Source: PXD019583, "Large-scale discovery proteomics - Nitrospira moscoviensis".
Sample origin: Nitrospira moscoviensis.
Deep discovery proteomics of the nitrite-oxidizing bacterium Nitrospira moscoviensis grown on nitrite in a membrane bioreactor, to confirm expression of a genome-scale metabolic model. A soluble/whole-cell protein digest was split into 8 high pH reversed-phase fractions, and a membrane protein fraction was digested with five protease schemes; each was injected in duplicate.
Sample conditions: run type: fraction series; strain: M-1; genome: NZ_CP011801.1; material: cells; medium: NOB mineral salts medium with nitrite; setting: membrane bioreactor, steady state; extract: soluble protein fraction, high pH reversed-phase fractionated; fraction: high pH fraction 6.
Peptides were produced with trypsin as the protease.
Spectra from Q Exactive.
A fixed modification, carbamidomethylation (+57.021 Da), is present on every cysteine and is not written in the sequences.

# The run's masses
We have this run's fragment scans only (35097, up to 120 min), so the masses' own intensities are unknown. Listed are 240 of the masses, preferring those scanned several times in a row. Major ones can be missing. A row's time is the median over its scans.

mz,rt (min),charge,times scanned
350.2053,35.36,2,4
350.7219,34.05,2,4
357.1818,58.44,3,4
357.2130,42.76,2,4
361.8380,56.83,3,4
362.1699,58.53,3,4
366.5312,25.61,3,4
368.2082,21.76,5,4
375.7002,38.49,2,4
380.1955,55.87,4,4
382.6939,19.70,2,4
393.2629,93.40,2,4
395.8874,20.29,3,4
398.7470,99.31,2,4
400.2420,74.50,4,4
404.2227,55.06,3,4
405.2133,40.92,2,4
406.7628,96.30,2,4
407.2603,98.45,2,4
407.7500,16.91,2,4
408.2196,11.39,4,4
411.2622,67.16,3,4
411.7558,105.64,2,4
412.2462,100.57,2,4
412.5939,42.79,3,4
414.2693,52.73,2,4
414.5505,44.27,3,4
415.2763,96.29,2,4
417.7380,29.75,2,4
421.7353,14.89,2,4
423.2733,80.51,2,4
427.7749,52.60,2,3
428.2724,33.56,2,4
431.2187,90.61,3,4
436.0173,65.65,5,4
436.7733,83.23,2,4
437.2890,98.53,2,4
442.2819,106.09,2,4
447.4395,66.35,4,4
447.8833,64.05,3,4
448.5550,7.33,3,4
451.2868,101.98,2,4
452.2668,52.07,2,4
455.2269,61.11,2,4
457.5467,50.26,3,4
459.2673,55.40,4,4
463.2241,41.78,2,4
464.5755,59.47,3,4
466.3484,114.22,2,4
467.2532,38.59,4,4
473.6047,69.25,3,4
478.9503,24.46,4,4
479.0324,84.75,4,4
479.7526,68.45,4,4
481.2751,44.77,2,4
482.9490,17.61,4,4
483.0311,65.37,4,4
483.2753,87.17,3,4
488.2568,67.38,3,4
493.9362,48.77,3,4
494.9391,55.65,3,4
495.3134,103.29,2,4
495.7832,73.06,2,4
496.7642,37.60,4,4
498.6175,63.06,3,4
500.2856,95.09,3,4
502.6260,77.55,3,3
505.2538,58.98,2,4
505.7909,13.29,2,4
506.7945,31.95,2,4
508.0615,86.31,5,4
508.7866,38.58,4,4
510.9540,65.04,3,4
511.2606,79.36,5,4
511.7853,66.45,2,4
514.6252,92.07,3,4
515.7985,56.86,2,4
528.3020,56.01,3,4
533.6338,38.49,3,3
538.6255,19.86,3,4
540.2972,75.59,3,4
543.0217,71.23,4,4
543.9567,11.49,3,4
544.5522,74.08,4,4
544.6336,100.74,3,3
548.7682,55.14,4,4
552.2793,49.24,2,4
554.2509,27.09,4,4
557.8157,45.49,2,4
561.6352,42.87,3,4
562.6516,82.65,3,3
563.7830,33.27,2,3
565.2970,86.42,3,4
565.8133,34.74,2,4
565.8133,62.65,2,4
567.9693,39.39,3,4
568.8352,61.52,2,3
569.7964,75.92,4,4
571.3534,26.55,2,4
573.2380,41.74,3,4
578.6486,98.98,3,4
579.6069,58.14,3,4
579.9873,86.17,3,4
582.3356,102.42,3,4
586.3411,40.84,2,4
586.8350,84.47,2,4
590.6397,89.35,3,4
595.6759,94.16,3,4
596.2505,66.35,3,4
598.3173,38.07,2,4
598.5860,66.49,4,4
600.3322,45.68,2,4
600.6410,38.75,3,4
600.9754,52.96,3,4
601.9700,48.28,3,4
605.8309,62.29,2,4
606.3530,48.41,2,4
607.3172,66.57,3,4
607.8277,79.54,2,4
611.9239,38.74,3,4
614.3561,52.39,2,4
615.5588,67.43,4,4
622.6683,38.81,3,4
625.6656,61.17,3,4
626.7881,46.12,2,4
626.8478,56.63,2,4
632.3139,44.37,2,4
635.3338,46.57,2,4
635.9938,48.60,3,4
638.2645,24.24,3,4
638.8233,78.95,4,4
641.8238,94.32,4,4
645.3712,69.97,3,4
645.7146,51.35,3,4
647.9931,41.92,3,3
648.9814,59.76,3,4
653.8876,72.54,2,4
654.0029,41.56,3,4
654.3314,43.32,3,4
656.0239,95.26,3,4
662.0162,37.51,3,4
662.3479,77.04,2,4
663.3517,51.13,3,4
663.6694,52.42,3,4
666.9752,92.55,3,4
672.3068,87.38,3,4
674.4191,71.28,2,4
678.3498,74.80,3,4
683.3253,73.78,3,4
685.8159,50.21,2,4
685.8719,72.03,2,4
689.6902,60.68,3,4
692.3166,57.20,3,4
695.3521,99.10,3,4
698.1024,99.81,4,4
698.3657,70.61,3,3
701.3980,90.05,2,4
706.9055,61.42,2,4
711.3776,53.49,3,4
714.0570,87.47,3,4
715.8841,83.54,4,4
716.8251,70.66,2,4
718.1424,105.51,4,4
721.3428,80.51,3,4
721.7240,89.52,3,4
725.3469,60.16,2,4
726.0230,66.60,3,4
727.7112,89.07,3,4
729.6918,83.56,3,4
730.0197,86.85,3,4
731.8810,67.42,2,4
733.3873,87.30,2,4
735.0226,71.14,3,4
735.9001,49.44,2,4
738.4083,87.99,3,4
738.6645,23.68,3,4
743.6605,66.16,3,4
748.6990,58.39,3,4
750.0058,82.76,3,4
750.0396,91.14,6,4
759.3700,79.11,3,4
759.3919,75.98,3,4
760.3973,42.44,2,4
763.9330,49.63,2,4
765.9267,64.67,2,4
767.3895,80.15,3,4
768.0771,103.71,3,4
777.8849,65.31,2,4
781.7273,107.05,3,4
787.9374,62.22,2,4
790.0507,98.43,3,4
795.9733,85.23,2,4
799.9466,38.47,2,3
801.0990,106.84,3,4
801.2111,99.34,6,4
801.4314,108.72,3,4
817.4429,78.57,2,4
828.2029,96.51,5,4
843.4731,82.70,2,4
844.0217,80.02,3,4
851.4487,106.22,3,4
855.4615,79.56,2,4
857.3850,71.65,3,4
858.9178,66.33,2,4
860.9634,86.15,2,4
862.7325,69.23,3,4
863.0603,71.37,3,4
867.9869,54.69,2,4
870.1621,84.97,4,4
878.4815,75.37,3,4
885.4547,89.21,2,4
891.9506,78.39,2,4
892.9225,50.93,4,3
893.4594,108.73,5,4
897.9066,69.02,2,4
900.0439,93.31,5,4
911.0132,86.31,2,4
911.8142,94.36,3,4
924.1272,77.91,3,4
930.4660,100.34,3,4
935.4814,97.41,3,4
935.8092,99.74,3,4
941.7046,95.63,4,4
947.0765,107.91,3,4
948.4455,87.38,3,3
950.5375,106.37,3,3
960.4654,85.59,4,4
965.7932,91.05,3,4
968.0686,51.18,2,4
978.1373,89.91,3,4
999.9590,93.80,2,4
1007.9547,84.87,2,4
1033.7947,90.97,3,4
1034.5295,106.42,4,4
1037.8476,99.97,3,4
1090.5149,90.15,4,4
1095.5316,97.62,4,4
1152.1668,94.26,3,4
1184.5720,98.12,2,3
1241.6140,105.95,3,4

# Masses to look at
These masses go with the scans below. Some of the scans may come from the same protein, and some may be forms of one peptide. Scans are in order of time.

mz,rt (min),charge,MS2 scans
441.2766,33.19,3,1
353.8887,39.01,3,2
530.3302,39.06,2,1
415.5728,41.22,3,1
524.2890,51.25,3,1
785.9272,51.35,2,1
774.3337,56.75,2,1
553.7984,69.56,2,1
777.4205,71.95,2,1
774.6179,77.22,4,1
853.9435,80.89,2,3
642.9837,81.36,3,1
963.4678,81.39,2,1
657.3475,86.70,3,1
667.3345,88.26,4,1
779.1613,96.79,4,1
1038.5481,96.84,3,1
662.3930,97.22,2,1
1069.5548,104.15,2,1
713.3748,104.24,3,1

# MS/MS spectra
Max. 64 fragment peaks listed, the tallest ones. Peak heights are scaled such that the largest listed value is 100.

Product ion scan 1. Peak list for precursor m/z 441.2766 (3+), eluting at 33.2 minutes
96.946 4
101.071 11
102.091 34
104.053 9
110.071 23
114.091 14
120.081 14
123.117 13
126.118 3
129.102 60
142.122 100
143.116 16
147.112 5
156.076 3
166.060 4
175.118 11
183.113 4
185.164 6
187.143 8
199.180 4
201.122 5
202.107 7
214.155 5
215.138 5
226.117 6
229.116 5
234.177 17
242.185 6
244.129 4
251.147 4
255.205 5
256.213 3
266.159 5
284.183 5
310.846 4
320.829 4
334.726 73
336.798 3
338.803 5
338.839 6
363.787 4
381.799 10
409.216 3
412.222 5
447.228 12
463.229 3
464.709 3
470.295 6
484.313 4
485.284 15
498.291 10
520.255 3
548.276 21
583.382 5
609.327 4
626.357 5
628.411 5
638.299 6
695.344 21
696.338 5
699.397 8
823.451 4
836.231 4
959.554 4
Fragment annotation: {"y1": 147.112, "y5": 626.357, "b2": 242.185, "b4": 470.295, "b5": 583.382, "y1-18": 129.102, "y2-18": 266.159, "y5-17": 609.327, "imm Q": 101.071, "imm H": 110.071}
Best match: LKEVLIQTLHK (highly likely)

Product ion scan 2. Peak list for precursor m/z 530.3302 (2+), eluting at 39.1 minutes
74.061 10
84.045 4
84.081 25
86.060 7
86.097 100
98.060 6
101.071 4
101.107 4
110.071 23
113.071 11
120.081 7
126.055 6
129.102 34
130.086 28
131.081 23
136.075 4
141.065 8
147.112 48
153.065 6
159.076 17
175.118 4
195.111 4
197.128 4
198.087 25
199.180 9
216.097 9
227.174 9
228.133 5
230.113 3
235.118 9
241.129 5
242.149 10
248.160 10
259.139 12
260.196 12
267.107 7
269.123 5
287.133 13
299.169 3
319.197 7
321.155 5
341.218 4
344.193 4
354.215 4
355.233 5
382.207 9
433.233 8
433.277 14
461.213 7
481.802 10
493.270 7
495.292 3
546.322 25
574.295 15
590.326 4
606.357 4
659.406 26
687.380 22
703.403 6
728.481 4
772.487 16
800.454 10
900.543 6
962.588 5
Fragment annotation: {"y1": 147.112, "y2": 260.196, "y6": 728.481, "y7^2": 433.277, "y8": 962.588, "y8^2": 481.802, "b2": 195.111, "b4": 461.213, "b5": 574.295, "b6": 687.380, "b6^2": 344.193, "b7": 800.454, "y1-18": 129.102, "y1-17": 130.086, "internal LI-28": 199.180, "internal LI": 227.174, "internal PH": 235.118, "internal HE": 267.107, "internal HELI": 493.270, "internal PHELI": 590.326, "imm E-18": 84.045, "imm K-17": 84.081, "imm L/I": 86.097, "imm K": 101.107, "imm H": 110.071}
Best match: PPHELILLK (almost certain)
Probable second peptide in the scan: GTGALLLNATK [z=2] - b2 159.076, b3 216.097, y2 248.160, b4 287.133, y3 319.197, y5 546.322, y6 659.406, y7 772.487, y9 900.543

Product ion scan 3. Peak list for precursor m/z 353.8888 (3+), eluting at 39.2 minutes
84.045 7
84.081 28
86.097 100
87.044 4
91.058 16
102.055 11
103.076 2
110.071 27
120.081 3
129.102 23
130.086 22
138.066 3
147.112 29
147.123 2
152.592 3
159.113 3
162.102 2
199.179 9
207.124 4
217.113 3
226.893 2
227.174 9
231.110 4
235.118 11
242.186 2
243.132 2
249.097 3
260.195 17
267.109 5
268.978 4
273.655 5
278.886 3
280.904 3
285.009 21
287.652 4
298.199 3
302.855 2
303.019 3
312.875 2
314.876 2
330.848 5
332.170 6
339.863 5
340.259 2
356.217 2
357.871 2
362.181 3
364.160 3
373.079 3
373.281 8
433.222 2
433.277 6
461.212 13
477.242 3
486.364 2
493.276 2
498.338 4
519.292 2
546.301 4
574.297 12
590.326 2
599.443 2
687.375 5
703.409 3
The same neutral mass as scan 2, at another charge and at about the same time. The peaks in common include that scan's b4, b5, b6, y1, y2 and y7^2.
Fragment annotation: {"y1": 147.112, "y2": 260.195, "y3": 373.281, "y4": 486.364, "y5": 599.443, "y7^2": 433.277, "b3": 332.170, "b4": 461.212, "b4^2": 231.110, "b5": 574.297, "b5^2": 287.652, "b6": 687.375, "y1-18": 129.102, "y1-17": 130.086, "y2-18": 242.186, "a5": 546.301, "internal LI-28": 199.179, "internal PH-28": 207.124, "internal LI": 227.174, "internal PH": 235.118, "internal EL": 243.132, "internal HE-18": 249.097, "internal HE": 267.109, "internal LIL": 340.259, "internal ELI": 356.217, "internal PHE": 364.160, "internal PHEL": 477.242, "internal HELI": 493.276, "internal PHELI": 590.326, "internal PHELIL": 703.409, "imm E-18": 84.045, "imm K-17": 84.081, "imm L/I": 86.097, "imm E": 102.055, "imm H": 110.071}
Best match: PPHELILLK (almost certain)

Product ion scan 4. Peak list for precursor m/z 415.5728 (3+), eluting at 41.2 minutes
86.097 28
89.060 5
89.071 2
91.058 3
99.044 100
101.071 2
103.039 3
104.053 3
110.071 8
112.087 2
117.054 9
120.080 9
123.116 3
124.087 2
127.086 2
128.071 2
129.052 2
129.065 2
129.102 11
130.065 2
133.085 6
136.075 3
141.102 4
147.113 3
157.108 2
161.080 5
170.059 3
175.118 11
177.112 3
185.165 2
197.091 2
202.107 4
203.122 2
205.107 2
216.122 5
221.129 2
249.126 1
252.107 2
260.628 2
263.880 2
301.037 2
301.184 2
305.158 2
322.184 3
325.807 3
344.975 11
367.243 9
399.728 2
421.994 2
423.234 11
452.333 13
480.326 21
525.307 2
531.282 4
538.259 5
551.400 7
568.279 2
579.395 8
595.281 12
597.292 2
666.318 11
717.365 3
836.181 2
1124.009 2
Fragment annotation: {"y1": 175.118, "y2": 322.184, "y3": 423.234, "y4": 538.259, "y5": 595.281, "y6": 666.318, "b3": 367.243, "b4": 480.326, "b5": 579.395, "y1-18": 157.108, "y2-17": 305.158, "y4-18^2": 260.628, "a4": 452.333, "a5": 551.400, "imm L/I": 86.097, "imm R-17": 112.087, "imm F": 120.080}
Best match: RPLLVAGDTFR (almost certain)

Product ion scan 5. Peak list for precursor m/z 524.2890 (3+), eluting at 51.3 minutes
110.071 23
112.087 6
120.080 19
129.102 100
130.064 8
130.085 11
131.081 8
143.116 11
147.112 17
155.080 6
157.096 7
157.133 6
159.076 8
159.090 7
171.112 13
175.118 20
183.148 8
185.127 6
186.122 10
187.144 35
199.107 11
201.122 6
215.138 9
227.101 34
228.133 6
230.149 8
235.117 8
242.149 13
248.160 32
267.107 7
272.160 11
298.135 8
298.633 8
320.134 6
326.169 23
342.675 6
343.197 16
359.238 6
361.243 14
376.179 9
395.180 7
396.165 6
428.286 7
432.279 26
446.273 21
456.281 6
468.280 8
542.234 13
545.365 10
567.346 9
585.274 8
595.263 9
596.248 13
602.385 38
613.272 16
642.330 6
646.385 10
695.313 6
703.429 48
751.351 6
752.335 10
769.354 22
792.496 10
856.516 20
Fragment annotation: {"y1": 147.112, "y2": 248.160, "y3": 361.243, "y4": 432.279, "y5": 545.365, "y6": 602.385, "y7": 703.429, "b4": 542.234, "b5": 613.272, "b7": 769.354, "y1-18": 129.102, "y1-17": 130.085, "y2-18": 230.149, "b3-18": 395.180, "b3-17": 396.165, "b5-18": 595.263, "b5-17": 596.248, "b5-18^2": 298.135, "b6-17": 695.313, "b7-18": 751.351, "b7-17": 752.335, "b7-18^2": 376.179, "a5": 585.274, "internal TG-28": 131.081, "internal AV-28": 143.116, "internal VG": 157.096, "internal LA-28": 157.133, "internal TG": 159.076, "internal AV": 171.112, "internal LA": 185.127, "internal LT-28": 187.144, "internal VT": 201.122, "internal LT": 215.138, "internal AVG": 228.133, "internal GLA": 242.149, "internal HE": 267.107, "internal TGL": 272.160, "internal TGLA": 343.197, "imm H": 110.071, "imm F": 120.080}
Best match: QFHEAVGVTGLALTK (almost certain)

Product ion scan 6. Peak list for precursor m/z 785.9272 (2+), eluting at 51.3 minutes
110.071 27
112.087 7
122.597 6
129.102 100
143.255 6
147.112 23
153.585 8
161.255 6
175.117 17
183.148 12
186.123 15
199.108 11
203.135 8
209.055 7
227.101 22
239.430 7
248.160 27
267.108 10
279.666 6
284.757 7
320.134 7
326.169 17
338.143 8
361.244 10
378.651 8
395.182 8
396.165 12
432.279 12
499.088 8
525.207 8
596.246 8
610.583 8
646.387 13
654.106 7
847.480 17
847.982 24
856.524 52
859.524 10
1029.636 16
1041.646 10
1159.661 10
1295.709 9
The same neutral mass as scan 5, at another charge and at about the same time. Shared peaks include that scan's y1, y2, y3 and y4.
Fragment annotation: {"y1": 147.112, "y2": 248.160, "y3": 361.244, "y4": 432.279, "y9": 859.524, "y11": 1029.636, "y13": 1295.709, "y1-18": 129.102, "b3-18": 395.182, "b3-17": 396.165, "b4-17": 525.207, "b5-17": 596.246, "internal HEA-18": 320.134, "internal HEA": 338.143, "imm H": 110.071}
Best match: QFHEAVGVTGLALTK (almost certain)

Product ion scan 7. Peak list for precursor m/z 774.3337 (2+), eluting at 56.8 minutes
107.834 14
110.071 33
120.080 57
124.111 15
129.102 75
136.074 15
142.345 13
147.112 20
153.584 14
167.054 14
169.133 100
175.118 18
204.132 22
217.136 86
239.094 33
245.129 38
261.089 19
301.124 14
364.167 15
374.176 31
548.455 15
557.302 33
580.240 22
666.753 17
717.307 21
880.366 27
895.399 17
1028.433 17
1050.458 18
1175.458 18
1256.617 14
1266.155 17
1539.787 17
Fragment annotation: {"y1": 147.112, "y2": 204.132, "y3": 364.167, "y5": 580.240, "y6": 717.307, "y7": 880.366, "b2": 245.129, "b3": 374.176, "y1-18": 129.102, "a2": 217.136, "internal ME": 261.089, "imm H": 110.071, "imm F": 120.080, "imm Y": 136.074}
Best match: LMEFFYHESCGK (almost certain)

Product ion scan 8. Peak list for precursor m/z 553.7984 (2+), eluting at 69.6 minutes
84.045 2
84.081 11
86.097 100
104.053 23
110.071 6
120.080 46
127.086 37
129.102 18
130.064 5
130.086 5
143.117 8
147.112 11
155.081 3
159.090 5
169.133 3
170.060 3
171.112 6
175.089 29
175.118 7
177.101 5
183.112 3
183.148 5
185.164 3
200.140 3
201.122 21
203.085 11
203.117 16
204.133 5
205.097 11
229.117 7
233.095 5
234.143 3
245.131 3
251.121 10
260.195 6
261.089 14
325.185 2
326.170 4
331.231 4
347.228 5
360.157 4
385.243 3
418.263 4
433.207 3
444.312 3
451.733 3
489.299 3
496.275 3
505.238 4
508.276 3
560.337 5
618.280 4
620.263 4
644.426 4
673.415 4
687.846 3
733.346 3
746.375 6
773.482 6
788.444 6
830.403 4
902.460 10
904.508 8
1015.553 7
Fragment annotation: {"y1": 147.112, "y2": 260.195, "y3": 331.231, "y4": 444.312, "y6": 644.426, "y7": 773.482, "y8": 904.508, "b2": 203.085, "y1-18": 129.102, "y1-17": 130.086, "a2": 175.089, "internal SLLA": 385.243, "imm E-18": 84.045, "imm K-17": 84.081, "imm L/I": 86.097, "imm M": 104.053}
Best match: AMMESLLAIK (almost certain)
Probable second peptide in the scan: FGLDIAAASLK [z=2] - b2 205.097, y3 347.228, y4 418.263, b4 433.207, y5 489.299, y6 560.337, y7 673.415, y8 788.444

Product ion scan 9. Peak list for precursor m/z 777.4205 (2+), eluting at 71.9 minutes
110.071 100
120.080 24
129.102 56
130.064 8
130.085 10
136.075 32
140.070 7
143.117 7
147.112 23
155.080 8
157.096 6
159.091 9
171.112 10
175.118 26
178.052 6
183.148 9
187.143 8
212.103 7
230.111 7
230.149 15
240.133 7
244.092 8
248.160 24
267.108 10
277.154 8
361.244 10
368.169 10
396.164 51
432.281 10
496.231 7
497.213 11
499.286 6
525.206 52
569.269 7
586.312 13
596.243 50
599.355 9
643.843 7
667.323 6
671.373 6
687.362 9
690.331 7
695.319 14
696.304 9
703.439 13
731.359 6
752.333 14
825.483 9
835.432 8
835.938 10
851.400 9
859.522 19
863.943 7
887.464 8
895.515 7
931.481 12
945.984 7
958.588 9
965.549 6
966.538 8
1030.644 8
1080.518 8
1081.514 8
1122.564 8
Against scan 6, this peptide measures about 17.01 Da lighter. Shared peaks include scan 6's y1, y2, y3, y4 and y9.
Fragment annotation: {"y1": 147.112, "y2": 248.160, "y3": 361.244, "y4": 432.281, "y7": 703.439, "y9": 859.522, "y10": 958.588, "b3": 396.164, "b4": 525.206, "b5": 596.243, "b6": 695.319, "b7": 752.333, "b8": 851.400, "b11": 1122.564, "y1-18": 129.102, "y1-17": 130.085, "y2-18": 230.149, "b10-18^2": 496.231, "a3": 368.169, "a4": 497.213, "internal AV-28": 143.117, "internal VG": 157.096, "internal AV": 171.112, "internal HE": 267.108, "imm H": 110.071, "imm F": 120.080}
Best match: [-17.0265]-QFHEAVGVTGLALTK (almost certain)

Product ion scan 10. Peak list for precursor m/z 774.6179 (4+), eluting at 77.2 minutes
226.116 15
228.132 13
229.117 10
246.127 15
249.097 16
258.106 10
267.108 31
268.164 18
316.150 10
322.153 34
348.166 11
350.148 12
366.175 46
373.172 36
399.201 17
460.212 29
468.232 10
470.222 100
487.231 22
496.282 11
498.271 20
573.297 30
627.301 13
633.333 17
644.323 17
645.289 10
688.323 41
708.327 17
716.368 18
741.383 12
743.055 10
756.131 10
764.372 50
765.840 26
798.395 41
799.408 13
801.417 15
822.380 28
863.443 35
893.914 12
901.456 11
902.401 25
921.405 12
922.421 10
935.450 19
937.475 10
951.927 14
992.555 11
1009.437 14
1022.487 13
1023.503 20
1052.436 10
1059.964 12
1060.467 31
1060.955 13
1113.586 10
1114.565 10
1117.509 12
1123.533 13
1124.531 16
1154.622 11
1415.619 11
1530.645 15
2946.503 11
Fragment annotation: {"y6": 741.383, "y7": 798.395, "y8": 935.450, "y8^2": 468.232, "y9": 1022.487, "y10": 1123.533, "y12": 1415.619, "y12^2": 708.327, "y13": 1530.645, "y13^2": 765.840, "y14^2": 822.380, "y15^2": 902.401, "y16^2": 951.927, "y17^2": 1009.437, "y18^2": 1059.964, "b2": 267.108, "b3": 366.175, "b6": 633.333, "b7": 764.372, "b8": 863.443, "b2-18": 249.097, "b3-18": 348.166, "internal PGL": 268.164, "internal TDV": 316.150, "internal PGLM": 399.201, "internal PGLMV": 498.271, "y18^2 13C": 1060.467, "y10 13C": 1124.531}
Best match: EHVPGLMVITDVCIDEYTSHGHCGIVR via the M+1 peak (almost certain)

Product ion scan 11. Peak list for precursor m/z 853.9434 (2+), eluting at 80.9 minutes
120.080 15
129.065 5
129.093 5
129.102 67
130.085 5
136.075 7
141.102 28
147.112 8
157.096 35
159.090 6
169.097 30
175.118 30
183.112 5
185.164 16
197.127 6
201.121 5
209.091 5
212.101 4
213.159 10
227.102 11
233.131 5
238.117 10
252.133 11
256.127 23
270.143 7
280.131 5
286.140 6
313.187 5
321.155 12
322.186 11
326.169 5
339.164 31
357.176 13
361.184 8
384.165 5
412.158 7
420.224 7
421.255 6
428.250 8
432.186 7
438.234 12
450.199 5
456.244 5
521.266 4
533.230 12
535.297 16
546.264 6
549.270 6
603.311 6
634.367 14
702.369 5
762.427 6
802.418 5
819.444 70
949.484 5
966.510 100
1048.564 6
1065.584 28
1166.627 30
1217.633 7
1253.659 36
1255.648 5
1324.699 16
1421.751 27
Fragment annotation: {"y1": 175.118, "y2": 322.186, "y3": 421.255, "y4": 535.297, "y5": 634.367, "y6": 762.427, "y7": 819.444, "y8": 966.510, "y9": 1065.584, "y10": 1166.627, "y11": 1253.659, "y12": 1324.699, "y13": 1421.751, "b2": 157.096, "b3": 286.140, "y7-17": 802.418, "y8-17": 949.484, "y9-17": 1048.564, "y13-18^2": 702.369, "a2": 129.102, "internal PA-28": 141.102, "internal PA": 169.097, "internal TV-18": 183.112, "internal TV": 201.121, "internal EP-18": 209.091, "internal EP": 227.102, "internal PAS-18": 238.117, "internal PAS": 256.127, "internal VNV": 313.187, "internal VEP": 326.169, "internal PAST": 357.176, "internal NVF": 361.184, "internal PASTV": 456.244, "internal PASTVF": 603.311, "imm F": 120.080}
Best match: GVEPASTVFGQVNVFR (almost certain)

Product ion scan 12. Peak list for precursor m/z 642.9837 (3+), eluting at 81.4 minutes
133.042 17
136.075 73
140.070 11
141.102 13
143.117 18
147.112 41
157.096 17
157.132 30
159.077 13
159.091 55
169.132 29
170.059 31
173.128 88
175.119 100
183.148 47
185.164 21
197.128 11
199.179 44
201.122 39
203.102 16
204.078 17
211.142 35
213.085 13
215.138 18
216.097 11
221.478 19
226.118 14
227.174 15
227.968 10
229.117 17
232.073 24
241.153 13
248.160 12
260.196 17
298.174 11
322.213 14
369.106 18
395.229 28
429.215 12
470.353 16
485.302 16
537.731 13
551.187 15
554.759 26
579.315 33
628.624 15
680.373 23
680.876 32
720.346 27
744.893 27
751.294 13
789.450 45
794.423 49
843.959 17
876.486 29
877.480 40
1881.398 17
Fragment annotation: {"y1": 147.112, "y2": 260.196, "y5": 579.315, "y7": 789.450, "y7^2": 395.229, "y8": 876.486, "b2": 201.122, "a2": 173.128, "internal SPI": 298.174, "internal SPIM": 429.215, "imm C(cam)": 133.042}
Best match: TVCAFGDAEVSPIMSTLK via the M+1 peak (highly likely)

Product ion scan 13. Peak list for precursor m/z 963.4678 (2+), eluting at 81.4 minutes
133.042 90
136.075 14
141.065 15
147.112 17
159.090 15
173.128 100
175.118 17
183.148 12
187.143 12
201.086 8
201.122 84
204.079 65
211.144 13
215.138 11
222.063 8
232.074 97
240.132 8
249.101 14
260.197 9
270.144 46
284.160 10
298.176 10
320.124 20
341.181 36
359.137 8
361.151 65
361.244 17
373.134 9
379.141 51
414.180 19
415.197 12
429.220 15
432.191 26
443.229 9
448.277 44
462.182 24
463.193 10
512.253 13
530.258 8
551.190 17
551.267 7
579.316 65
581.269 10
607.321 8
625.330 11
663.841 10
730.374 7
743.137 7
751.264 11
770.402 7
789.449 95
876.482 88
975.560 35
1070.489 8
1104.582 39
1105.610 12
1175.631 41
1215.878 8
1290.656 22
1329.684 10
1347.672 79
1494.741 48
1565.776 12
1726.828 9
Fragment annotation: {"y1": 147.112, "y2": 260.197, "y3": 361.244, "y4": 448.277, "y5": 579.316, "y7": 789.449, "y8": 876.482, "y9": 975.560, "y10": 1104.582, "y11": 1175.631, "y12": 1290.656, "y13": 1347.672, "y14": 1494.741, "y15": 1565.776, "b2": 201.122, "b3": 361.151, "b4": 432.191, "y13-18": 1329.684, "b4-18": 414.180, "a2": 173.128, "internal PI-28": 183.148, "internal TL-28": 187.143, "internal AE": 201.086, "internal CA-28": 204.079, "internal PI": 211.144, "internal TL": 215.138, "internal CA": 232.074, "internal VSP": 284.160, "internal SPI": 298.176, "internal FGD": 320.124, "internal GDAE": 373.134, "internal CAF": 379.141, "internal PIMST": 530.258, "imm C(cam)": 133.042}
Best match: TVCAFGDAEVSPIMSTLK (almost certain)

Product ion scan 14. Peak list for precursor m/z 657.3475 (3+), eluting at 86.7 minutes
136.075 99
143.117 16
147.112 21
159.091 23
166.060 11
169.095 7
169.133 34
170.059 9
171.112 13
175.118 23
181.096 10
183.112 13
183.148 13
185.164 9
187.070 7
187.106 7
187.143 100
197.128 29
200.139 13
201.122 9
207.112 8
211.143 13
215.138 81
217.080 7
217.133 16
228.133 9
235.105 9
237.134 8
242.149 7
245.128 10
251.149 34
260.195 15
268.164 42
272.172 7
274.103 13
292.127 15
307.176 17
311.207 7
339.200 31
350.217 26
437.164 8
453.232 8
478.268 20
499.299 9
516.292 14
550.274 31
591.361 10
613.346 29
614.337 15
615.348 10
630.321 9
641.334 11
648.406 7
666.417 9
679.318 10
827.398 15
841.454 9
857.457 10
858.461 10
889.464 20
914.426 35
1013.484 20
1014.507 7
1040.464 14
Fragment annotation: {"y1": 147.112, "y2": 260.195, "y4": 478.268, "y5": 641.334, "y7": 827.398, "y8": 914.426, "y9": 1013.484, "b2": 215.138, "b7": 666.417, "y12-18^2": 679.318, "b2-18": 197.128, "b7-18": 648.406, "a2": 187.143, "internal VAA": 242.149, "internal PVA": 268.164, "internal SGE": 274.103, "internal PVAA": 339.200, "internal SGEY": 437.164, "internal PVAAYQ": 630.321, "imm Y": 136.075}
Best match: TLLPVAAYQVSGEYSMIK (almost certain)

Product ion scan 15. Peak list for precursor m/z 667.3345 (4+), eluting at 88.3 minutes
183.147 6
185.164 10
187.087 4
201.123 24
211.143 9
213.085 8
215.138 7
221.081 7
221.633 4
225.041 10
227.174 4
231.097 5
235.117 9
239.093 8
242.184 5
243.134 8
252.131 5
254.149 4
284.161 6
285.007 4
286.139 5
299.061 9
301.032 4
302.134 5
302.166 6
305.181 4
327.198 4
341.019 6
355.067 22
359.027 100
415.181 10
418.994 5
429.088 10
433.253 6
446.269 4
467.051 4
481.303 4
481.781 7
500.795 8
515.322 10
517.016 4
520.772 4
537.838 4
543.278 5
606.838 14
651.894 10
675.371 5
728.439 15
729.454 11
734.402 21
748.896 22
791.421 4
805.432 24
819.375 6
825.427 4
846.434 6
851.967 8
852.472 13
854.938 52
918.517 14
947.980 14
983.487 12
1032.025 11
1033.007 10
Fragment annotation: {"y4": 446.269, "y7": 729.454, "y9^2": 500.795, "y11^2": 606.838, "y12^2": 675.371, "y13^2": 748.896, "y15^2": 854.938, "y16^2": 947.980, "y17^2": 983.487, "y18^2": 1032.025, "b2": 201.123, "b3": 302.166, "y15-17^2": 846.434, "b3-18": 284.161, "internal TAE": 302.134}
Best match: SLTAETPAWPDFHPDRDLVALASR via the M+1 peak (almost certain)

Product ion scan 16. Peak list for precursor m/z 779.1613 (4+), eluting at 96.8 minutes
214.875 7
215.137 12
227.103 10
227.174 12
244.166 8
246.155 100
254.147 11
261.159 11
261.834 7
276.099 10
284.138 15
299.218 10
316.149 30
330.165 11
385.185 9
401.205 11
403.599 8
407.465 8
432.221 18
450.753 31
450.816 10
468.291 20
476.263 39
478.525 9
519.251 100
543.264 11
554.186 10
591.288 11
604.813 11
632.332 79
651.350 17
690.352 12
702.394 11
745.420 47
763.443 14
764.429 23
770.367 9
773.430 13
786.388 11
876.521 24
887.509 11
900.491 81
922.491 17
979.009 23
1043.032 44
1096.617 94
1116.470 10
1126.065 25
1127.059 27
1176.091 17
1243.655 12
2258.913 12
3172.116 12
Fragment annotation: {"y2": 246.155, "y4": 432.221, "y5": 519.251, "y6": 632.332, "y7": 745.420, "b2": 215.137, "b3": 330.165, "b4": 401.205, "b6": 651.350, "b7": 764.429, "b9": 922.491, "b19^2": 1043.032, "b21-18^2": 1126.065, "b22-17^2": 1176.091, "internal EP": 227.103, "internal LI": 227.174}
Best match: TLDAIHLASALQLQDHLDEPSVLISADAR via the M+1 peak (highly likely)

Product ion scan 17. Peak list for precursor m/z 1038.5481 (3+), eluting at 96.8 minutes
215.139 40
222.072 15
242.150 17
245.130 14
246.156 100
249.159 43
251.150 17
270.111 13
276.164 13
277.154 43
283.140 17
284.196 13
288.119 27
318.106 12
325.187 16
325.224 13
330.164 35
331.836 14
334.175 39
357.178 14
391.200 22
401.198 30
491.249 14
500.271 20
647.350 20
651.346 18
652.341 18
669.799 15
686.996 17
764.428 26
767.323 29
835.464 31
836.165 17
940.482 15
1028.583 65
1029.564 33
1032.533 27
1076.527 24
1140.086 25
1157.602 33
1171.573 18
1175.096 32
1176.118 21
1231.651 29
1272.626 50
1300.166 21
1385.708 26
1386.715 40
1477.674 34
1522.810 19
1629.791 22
Fragment annotation: {"y2": 246.156, "y10": 1028.583, "y11": 1157.602, "y12": 1272.626, "y13": 1385.708, "y14": 1522.810, "y22^2": 1175.096, "y23^2": 1231.651, "y24^2": 1300.166, "b2": 215.139, "b3": 330.164, "b4": 401.198, "b6": 651.346, "b7": 764.428, "b8": 835.464, "b22-17^2": 1176.118, "p-17^3": 1032.533, "internal LQ": 242.150, "internal IH": 251.150, "internal LQD": 357.178, "y13 13C": 1386.715}
Best match: TLDAIHLASALQLQDHLDEPSVLISADAR via the M+1 peak (highly likely)

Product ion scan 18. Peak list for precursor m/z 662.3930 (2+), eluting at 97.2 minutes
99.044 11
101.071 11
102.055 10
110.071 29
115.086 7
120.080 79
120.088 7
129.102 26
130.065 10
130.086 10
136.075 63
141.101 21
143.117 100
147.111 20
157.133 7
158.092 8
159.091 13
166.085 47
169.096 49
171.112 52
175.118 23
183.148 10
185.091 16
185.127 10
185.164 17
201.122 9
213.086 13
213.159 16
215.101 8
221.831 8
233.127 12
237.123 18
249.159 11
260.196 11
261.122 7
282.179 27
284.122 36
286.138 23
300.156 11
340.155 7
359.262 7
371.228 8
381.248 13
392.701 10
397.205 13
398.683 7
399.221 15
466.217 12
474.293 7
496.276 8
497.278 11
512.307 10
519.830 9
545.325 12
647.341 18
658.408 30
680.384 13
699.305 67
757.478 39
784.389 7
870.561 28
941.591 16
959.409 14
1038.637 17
Fragment annotation: {"y1": 147.111, "y2": 260.196, "y3": 359.262, "y4": 474.293, "y5": 545.325, "y6": 658.408, "y7": 757.478, "y8": 870.561, "y9": 941.591, "y10": 1038.637, "y10^2": 519.830, "b2": 171.112, "b3": 286.138, "y1-18": 129.102, "y1-17": 130.086, "a2": 143.117, "internal PAL": 282.179, "internal DPA": 284.122, "internal LAD": 300.156, "internal PALV": 381.248, "internal DPAL": 397.205, "internal VLAD": 399.221}
Best match: AVDPALVLADVLK (almost certain)

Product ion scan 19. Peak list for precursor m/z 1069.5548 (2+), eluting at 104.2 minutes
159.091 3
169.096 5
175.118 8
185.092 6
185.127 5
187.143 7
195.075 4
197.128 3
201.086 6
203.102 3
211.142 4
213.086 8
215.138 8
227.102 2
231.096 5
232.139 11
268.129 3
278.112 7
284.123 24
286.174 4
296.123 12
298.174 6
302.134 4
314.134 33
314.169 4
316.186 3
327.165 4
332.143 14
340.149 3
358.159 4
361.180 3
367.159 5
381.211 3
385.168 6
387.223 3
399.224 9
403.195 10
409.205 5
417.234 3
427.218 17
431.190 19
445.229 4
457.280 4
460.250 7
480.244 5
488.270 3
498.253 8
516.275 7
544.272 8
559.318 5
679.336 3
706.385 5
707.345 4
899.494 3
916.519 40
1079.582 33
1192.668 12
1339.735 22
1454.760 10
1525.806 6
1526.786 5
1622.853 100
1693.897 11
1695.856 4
Fragment annotation: {"y1": 175.118, "y2": 232.139, "y3": 361.180, "y4": 460.250, "y5": 559.318, "y6": 706.385, "y8": 916.519, "y9": 1079.582, "y10": 1192.668, "y11": 1339.735, "y12": 1454.760, "y13": 1525.806, "y14": 1622.853, "y15": 1693.897, "b2": 231.096, "b3": 332.143, "b4": 445.229, "y8-17": 899.494, "b2-18": 213.086, "b3-18": 314.134, "b4-18": 427.218, "b5-18": 498.253, "a2": 203.102, "a4": 417.234, "internal AP": 169.096, "internal LA": 185.127, "internal TL-28": 187.143, "internal TL-18": 197.128, "internal PL": 211.142, "internal TL": 215.138, "internal PAD": 284.123, "internal TLA": 286.174, "internal TTL-18": 298.174, "internal TTL": 316.186, "internal TTLA": 387.223, "internal PADF": 431.190, "internal PLFV": 457.280, "internal PADFI": 544.272}
Best match: ETTLAPADFIYPLFVVEGR (almost certain)

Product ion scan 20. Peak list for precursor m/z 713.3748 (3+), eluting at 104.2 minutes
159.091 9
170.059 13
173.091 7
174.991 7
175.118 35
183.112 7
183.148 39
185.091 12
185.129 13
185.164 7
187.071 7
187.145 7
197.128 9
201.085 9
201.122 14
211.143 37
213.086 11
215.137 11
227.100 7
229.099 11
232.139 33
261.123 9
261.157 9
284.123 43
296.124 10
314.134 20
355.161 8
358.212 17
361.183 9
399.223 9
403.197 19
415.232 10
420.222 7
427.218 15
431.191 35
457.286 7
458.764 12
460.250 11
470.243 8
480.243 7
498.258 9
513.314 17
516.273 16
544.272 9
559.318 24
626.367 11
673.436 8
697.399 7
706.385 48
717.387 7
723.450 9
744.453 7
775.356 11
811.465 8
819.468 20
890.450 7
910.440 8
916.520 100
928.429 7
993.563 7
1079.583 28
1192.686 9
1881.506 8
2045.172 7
The same neutral mass as scan 19, at another charge and at about the same time. Recurring here: scan 19's y1, y2, y3, y4, y5, y6, y8 and y9.
Fragment annotation: {"y1": 175.118, "y2": 232.139, "y3": 361.183, "y4": 460.250, "y5": 559.318, "y6": 706.385, "y7": 819.468, "y8": 916.520, "y8^2": 458.764, "y9": 1079.583, "b2-18": 213.086, "b3-18": 314.134, "b4-18": 427.218, "b5-18": 498.258, "b9-18": 928.429, "internal PL-28": 183.148, "internal LA": 185.129, "internal AD": 187.071, "internal TL-28": 187.145, "internal TL-18": 197.128, "internal PL": 211.143, "internal TL": 215.137, "internal YP": 261.123, "internal FI": 261.157, "internal PAD": 284.123, "internal APAD": 355.161, "internal PLF": 358.212, "internal PADF": 431.191, "internal PADFI": 544.272}
Best match: ETTLAPADFIYPLFVVEGR (almost certain)

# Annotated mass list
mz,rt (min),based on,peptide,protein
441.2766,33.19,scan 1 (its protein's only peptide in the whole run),LKEVLIQTLHK,hflX (rests on one peptide)
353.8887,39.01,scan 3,PPHELILLK,nuoF
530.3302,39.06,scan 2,PPHELILLK,nuoF
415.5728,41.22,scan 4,RPLLVAGDTFR,ftsY
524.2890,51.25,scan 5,QFHEAVGVTGLALTK,ftsY
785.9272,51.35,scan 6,QFHEAVGVTGLALTK,ftsY
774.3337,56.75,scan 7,LMEFFYHESCGK,nuoF
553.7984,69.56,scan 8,AMMESLLAIK,hemB
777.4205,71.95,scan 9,[-17.0265]-QFHEAVGVTGLALTK,ftsY
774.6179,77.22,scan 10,EHVPGLMVITDVCIDEYTSHGHCGIVR via the M+1 peak,hemB
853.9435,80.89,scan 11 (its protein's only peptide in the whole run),GVEPASTVFGQVNVFR,gatC (rests on one peptide)
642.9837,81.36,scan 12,TVCAFGDAEVSPIMSTLK via the M+1 peak,nuoF
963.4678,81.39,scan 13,TVCAFGDAEVSPIMSTLK,nuoF
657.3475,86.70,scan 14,TLLPVAAYQVSGEYSMIK,hemB
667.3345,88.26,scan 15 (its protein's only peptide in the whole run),SLTAETPAWPDFHPDRDLVALASR via the M+1 peak,hflX (rests on one peptide)
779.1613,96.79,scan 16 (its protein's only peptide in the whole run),TLDAIHLASALQLQDHLDEPSVLISADAR via the M+1 peak,PIN domain-containing protein (A0A0K2GFE7) (rests on one peptide)
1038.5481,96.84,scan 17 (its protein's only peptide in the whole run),TLDAIHLASALQLQDHLDEPSVLISADAR via the M+1 peak,PIN domain-containing protein (A0A0K2GFE7) (rests on one peptide)
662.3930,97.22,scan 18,AVDPALVLADVLK,histidine kinase (A0A0K2GHJ7)
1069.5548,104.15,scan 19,ETTLAPADFIYPLFVVEGR,hemB
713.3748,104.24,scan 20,ETTLAPADFIYPLFVVEGR,hemB

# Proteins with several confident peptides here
- Scans 1 and 15: 2 peptides of GTPase HflX (hflX, A0A0K2GCC3). These scans cover residues 207-217 and 504-527 of its 528 residues.
- Scans 2, 3, 7, 12 and 13: 3 peptides of NADH-quinone oxidoreductase subunit F (nuoF, A0A0K2G7R9). These scans cover residues 2-10, 337-348 and 390-407 of its 435 residues.
- Scans 4, 5, 6 and 9: 2 peptides of Signal recognition particle receptor FtsY (ftsY, A0A0K2GIP2). These scans cover residues 134-144 and 244-258 of its 311 residues.
- Scans 8, 10, 14, 19 and 20: 4 peptides of Delta-aminolevulinic acid dehydratase (hemB, A0A0K2GB49). These scans cover residues 23-41, 108-134, 264-281 and 294-303 of its 323 residues.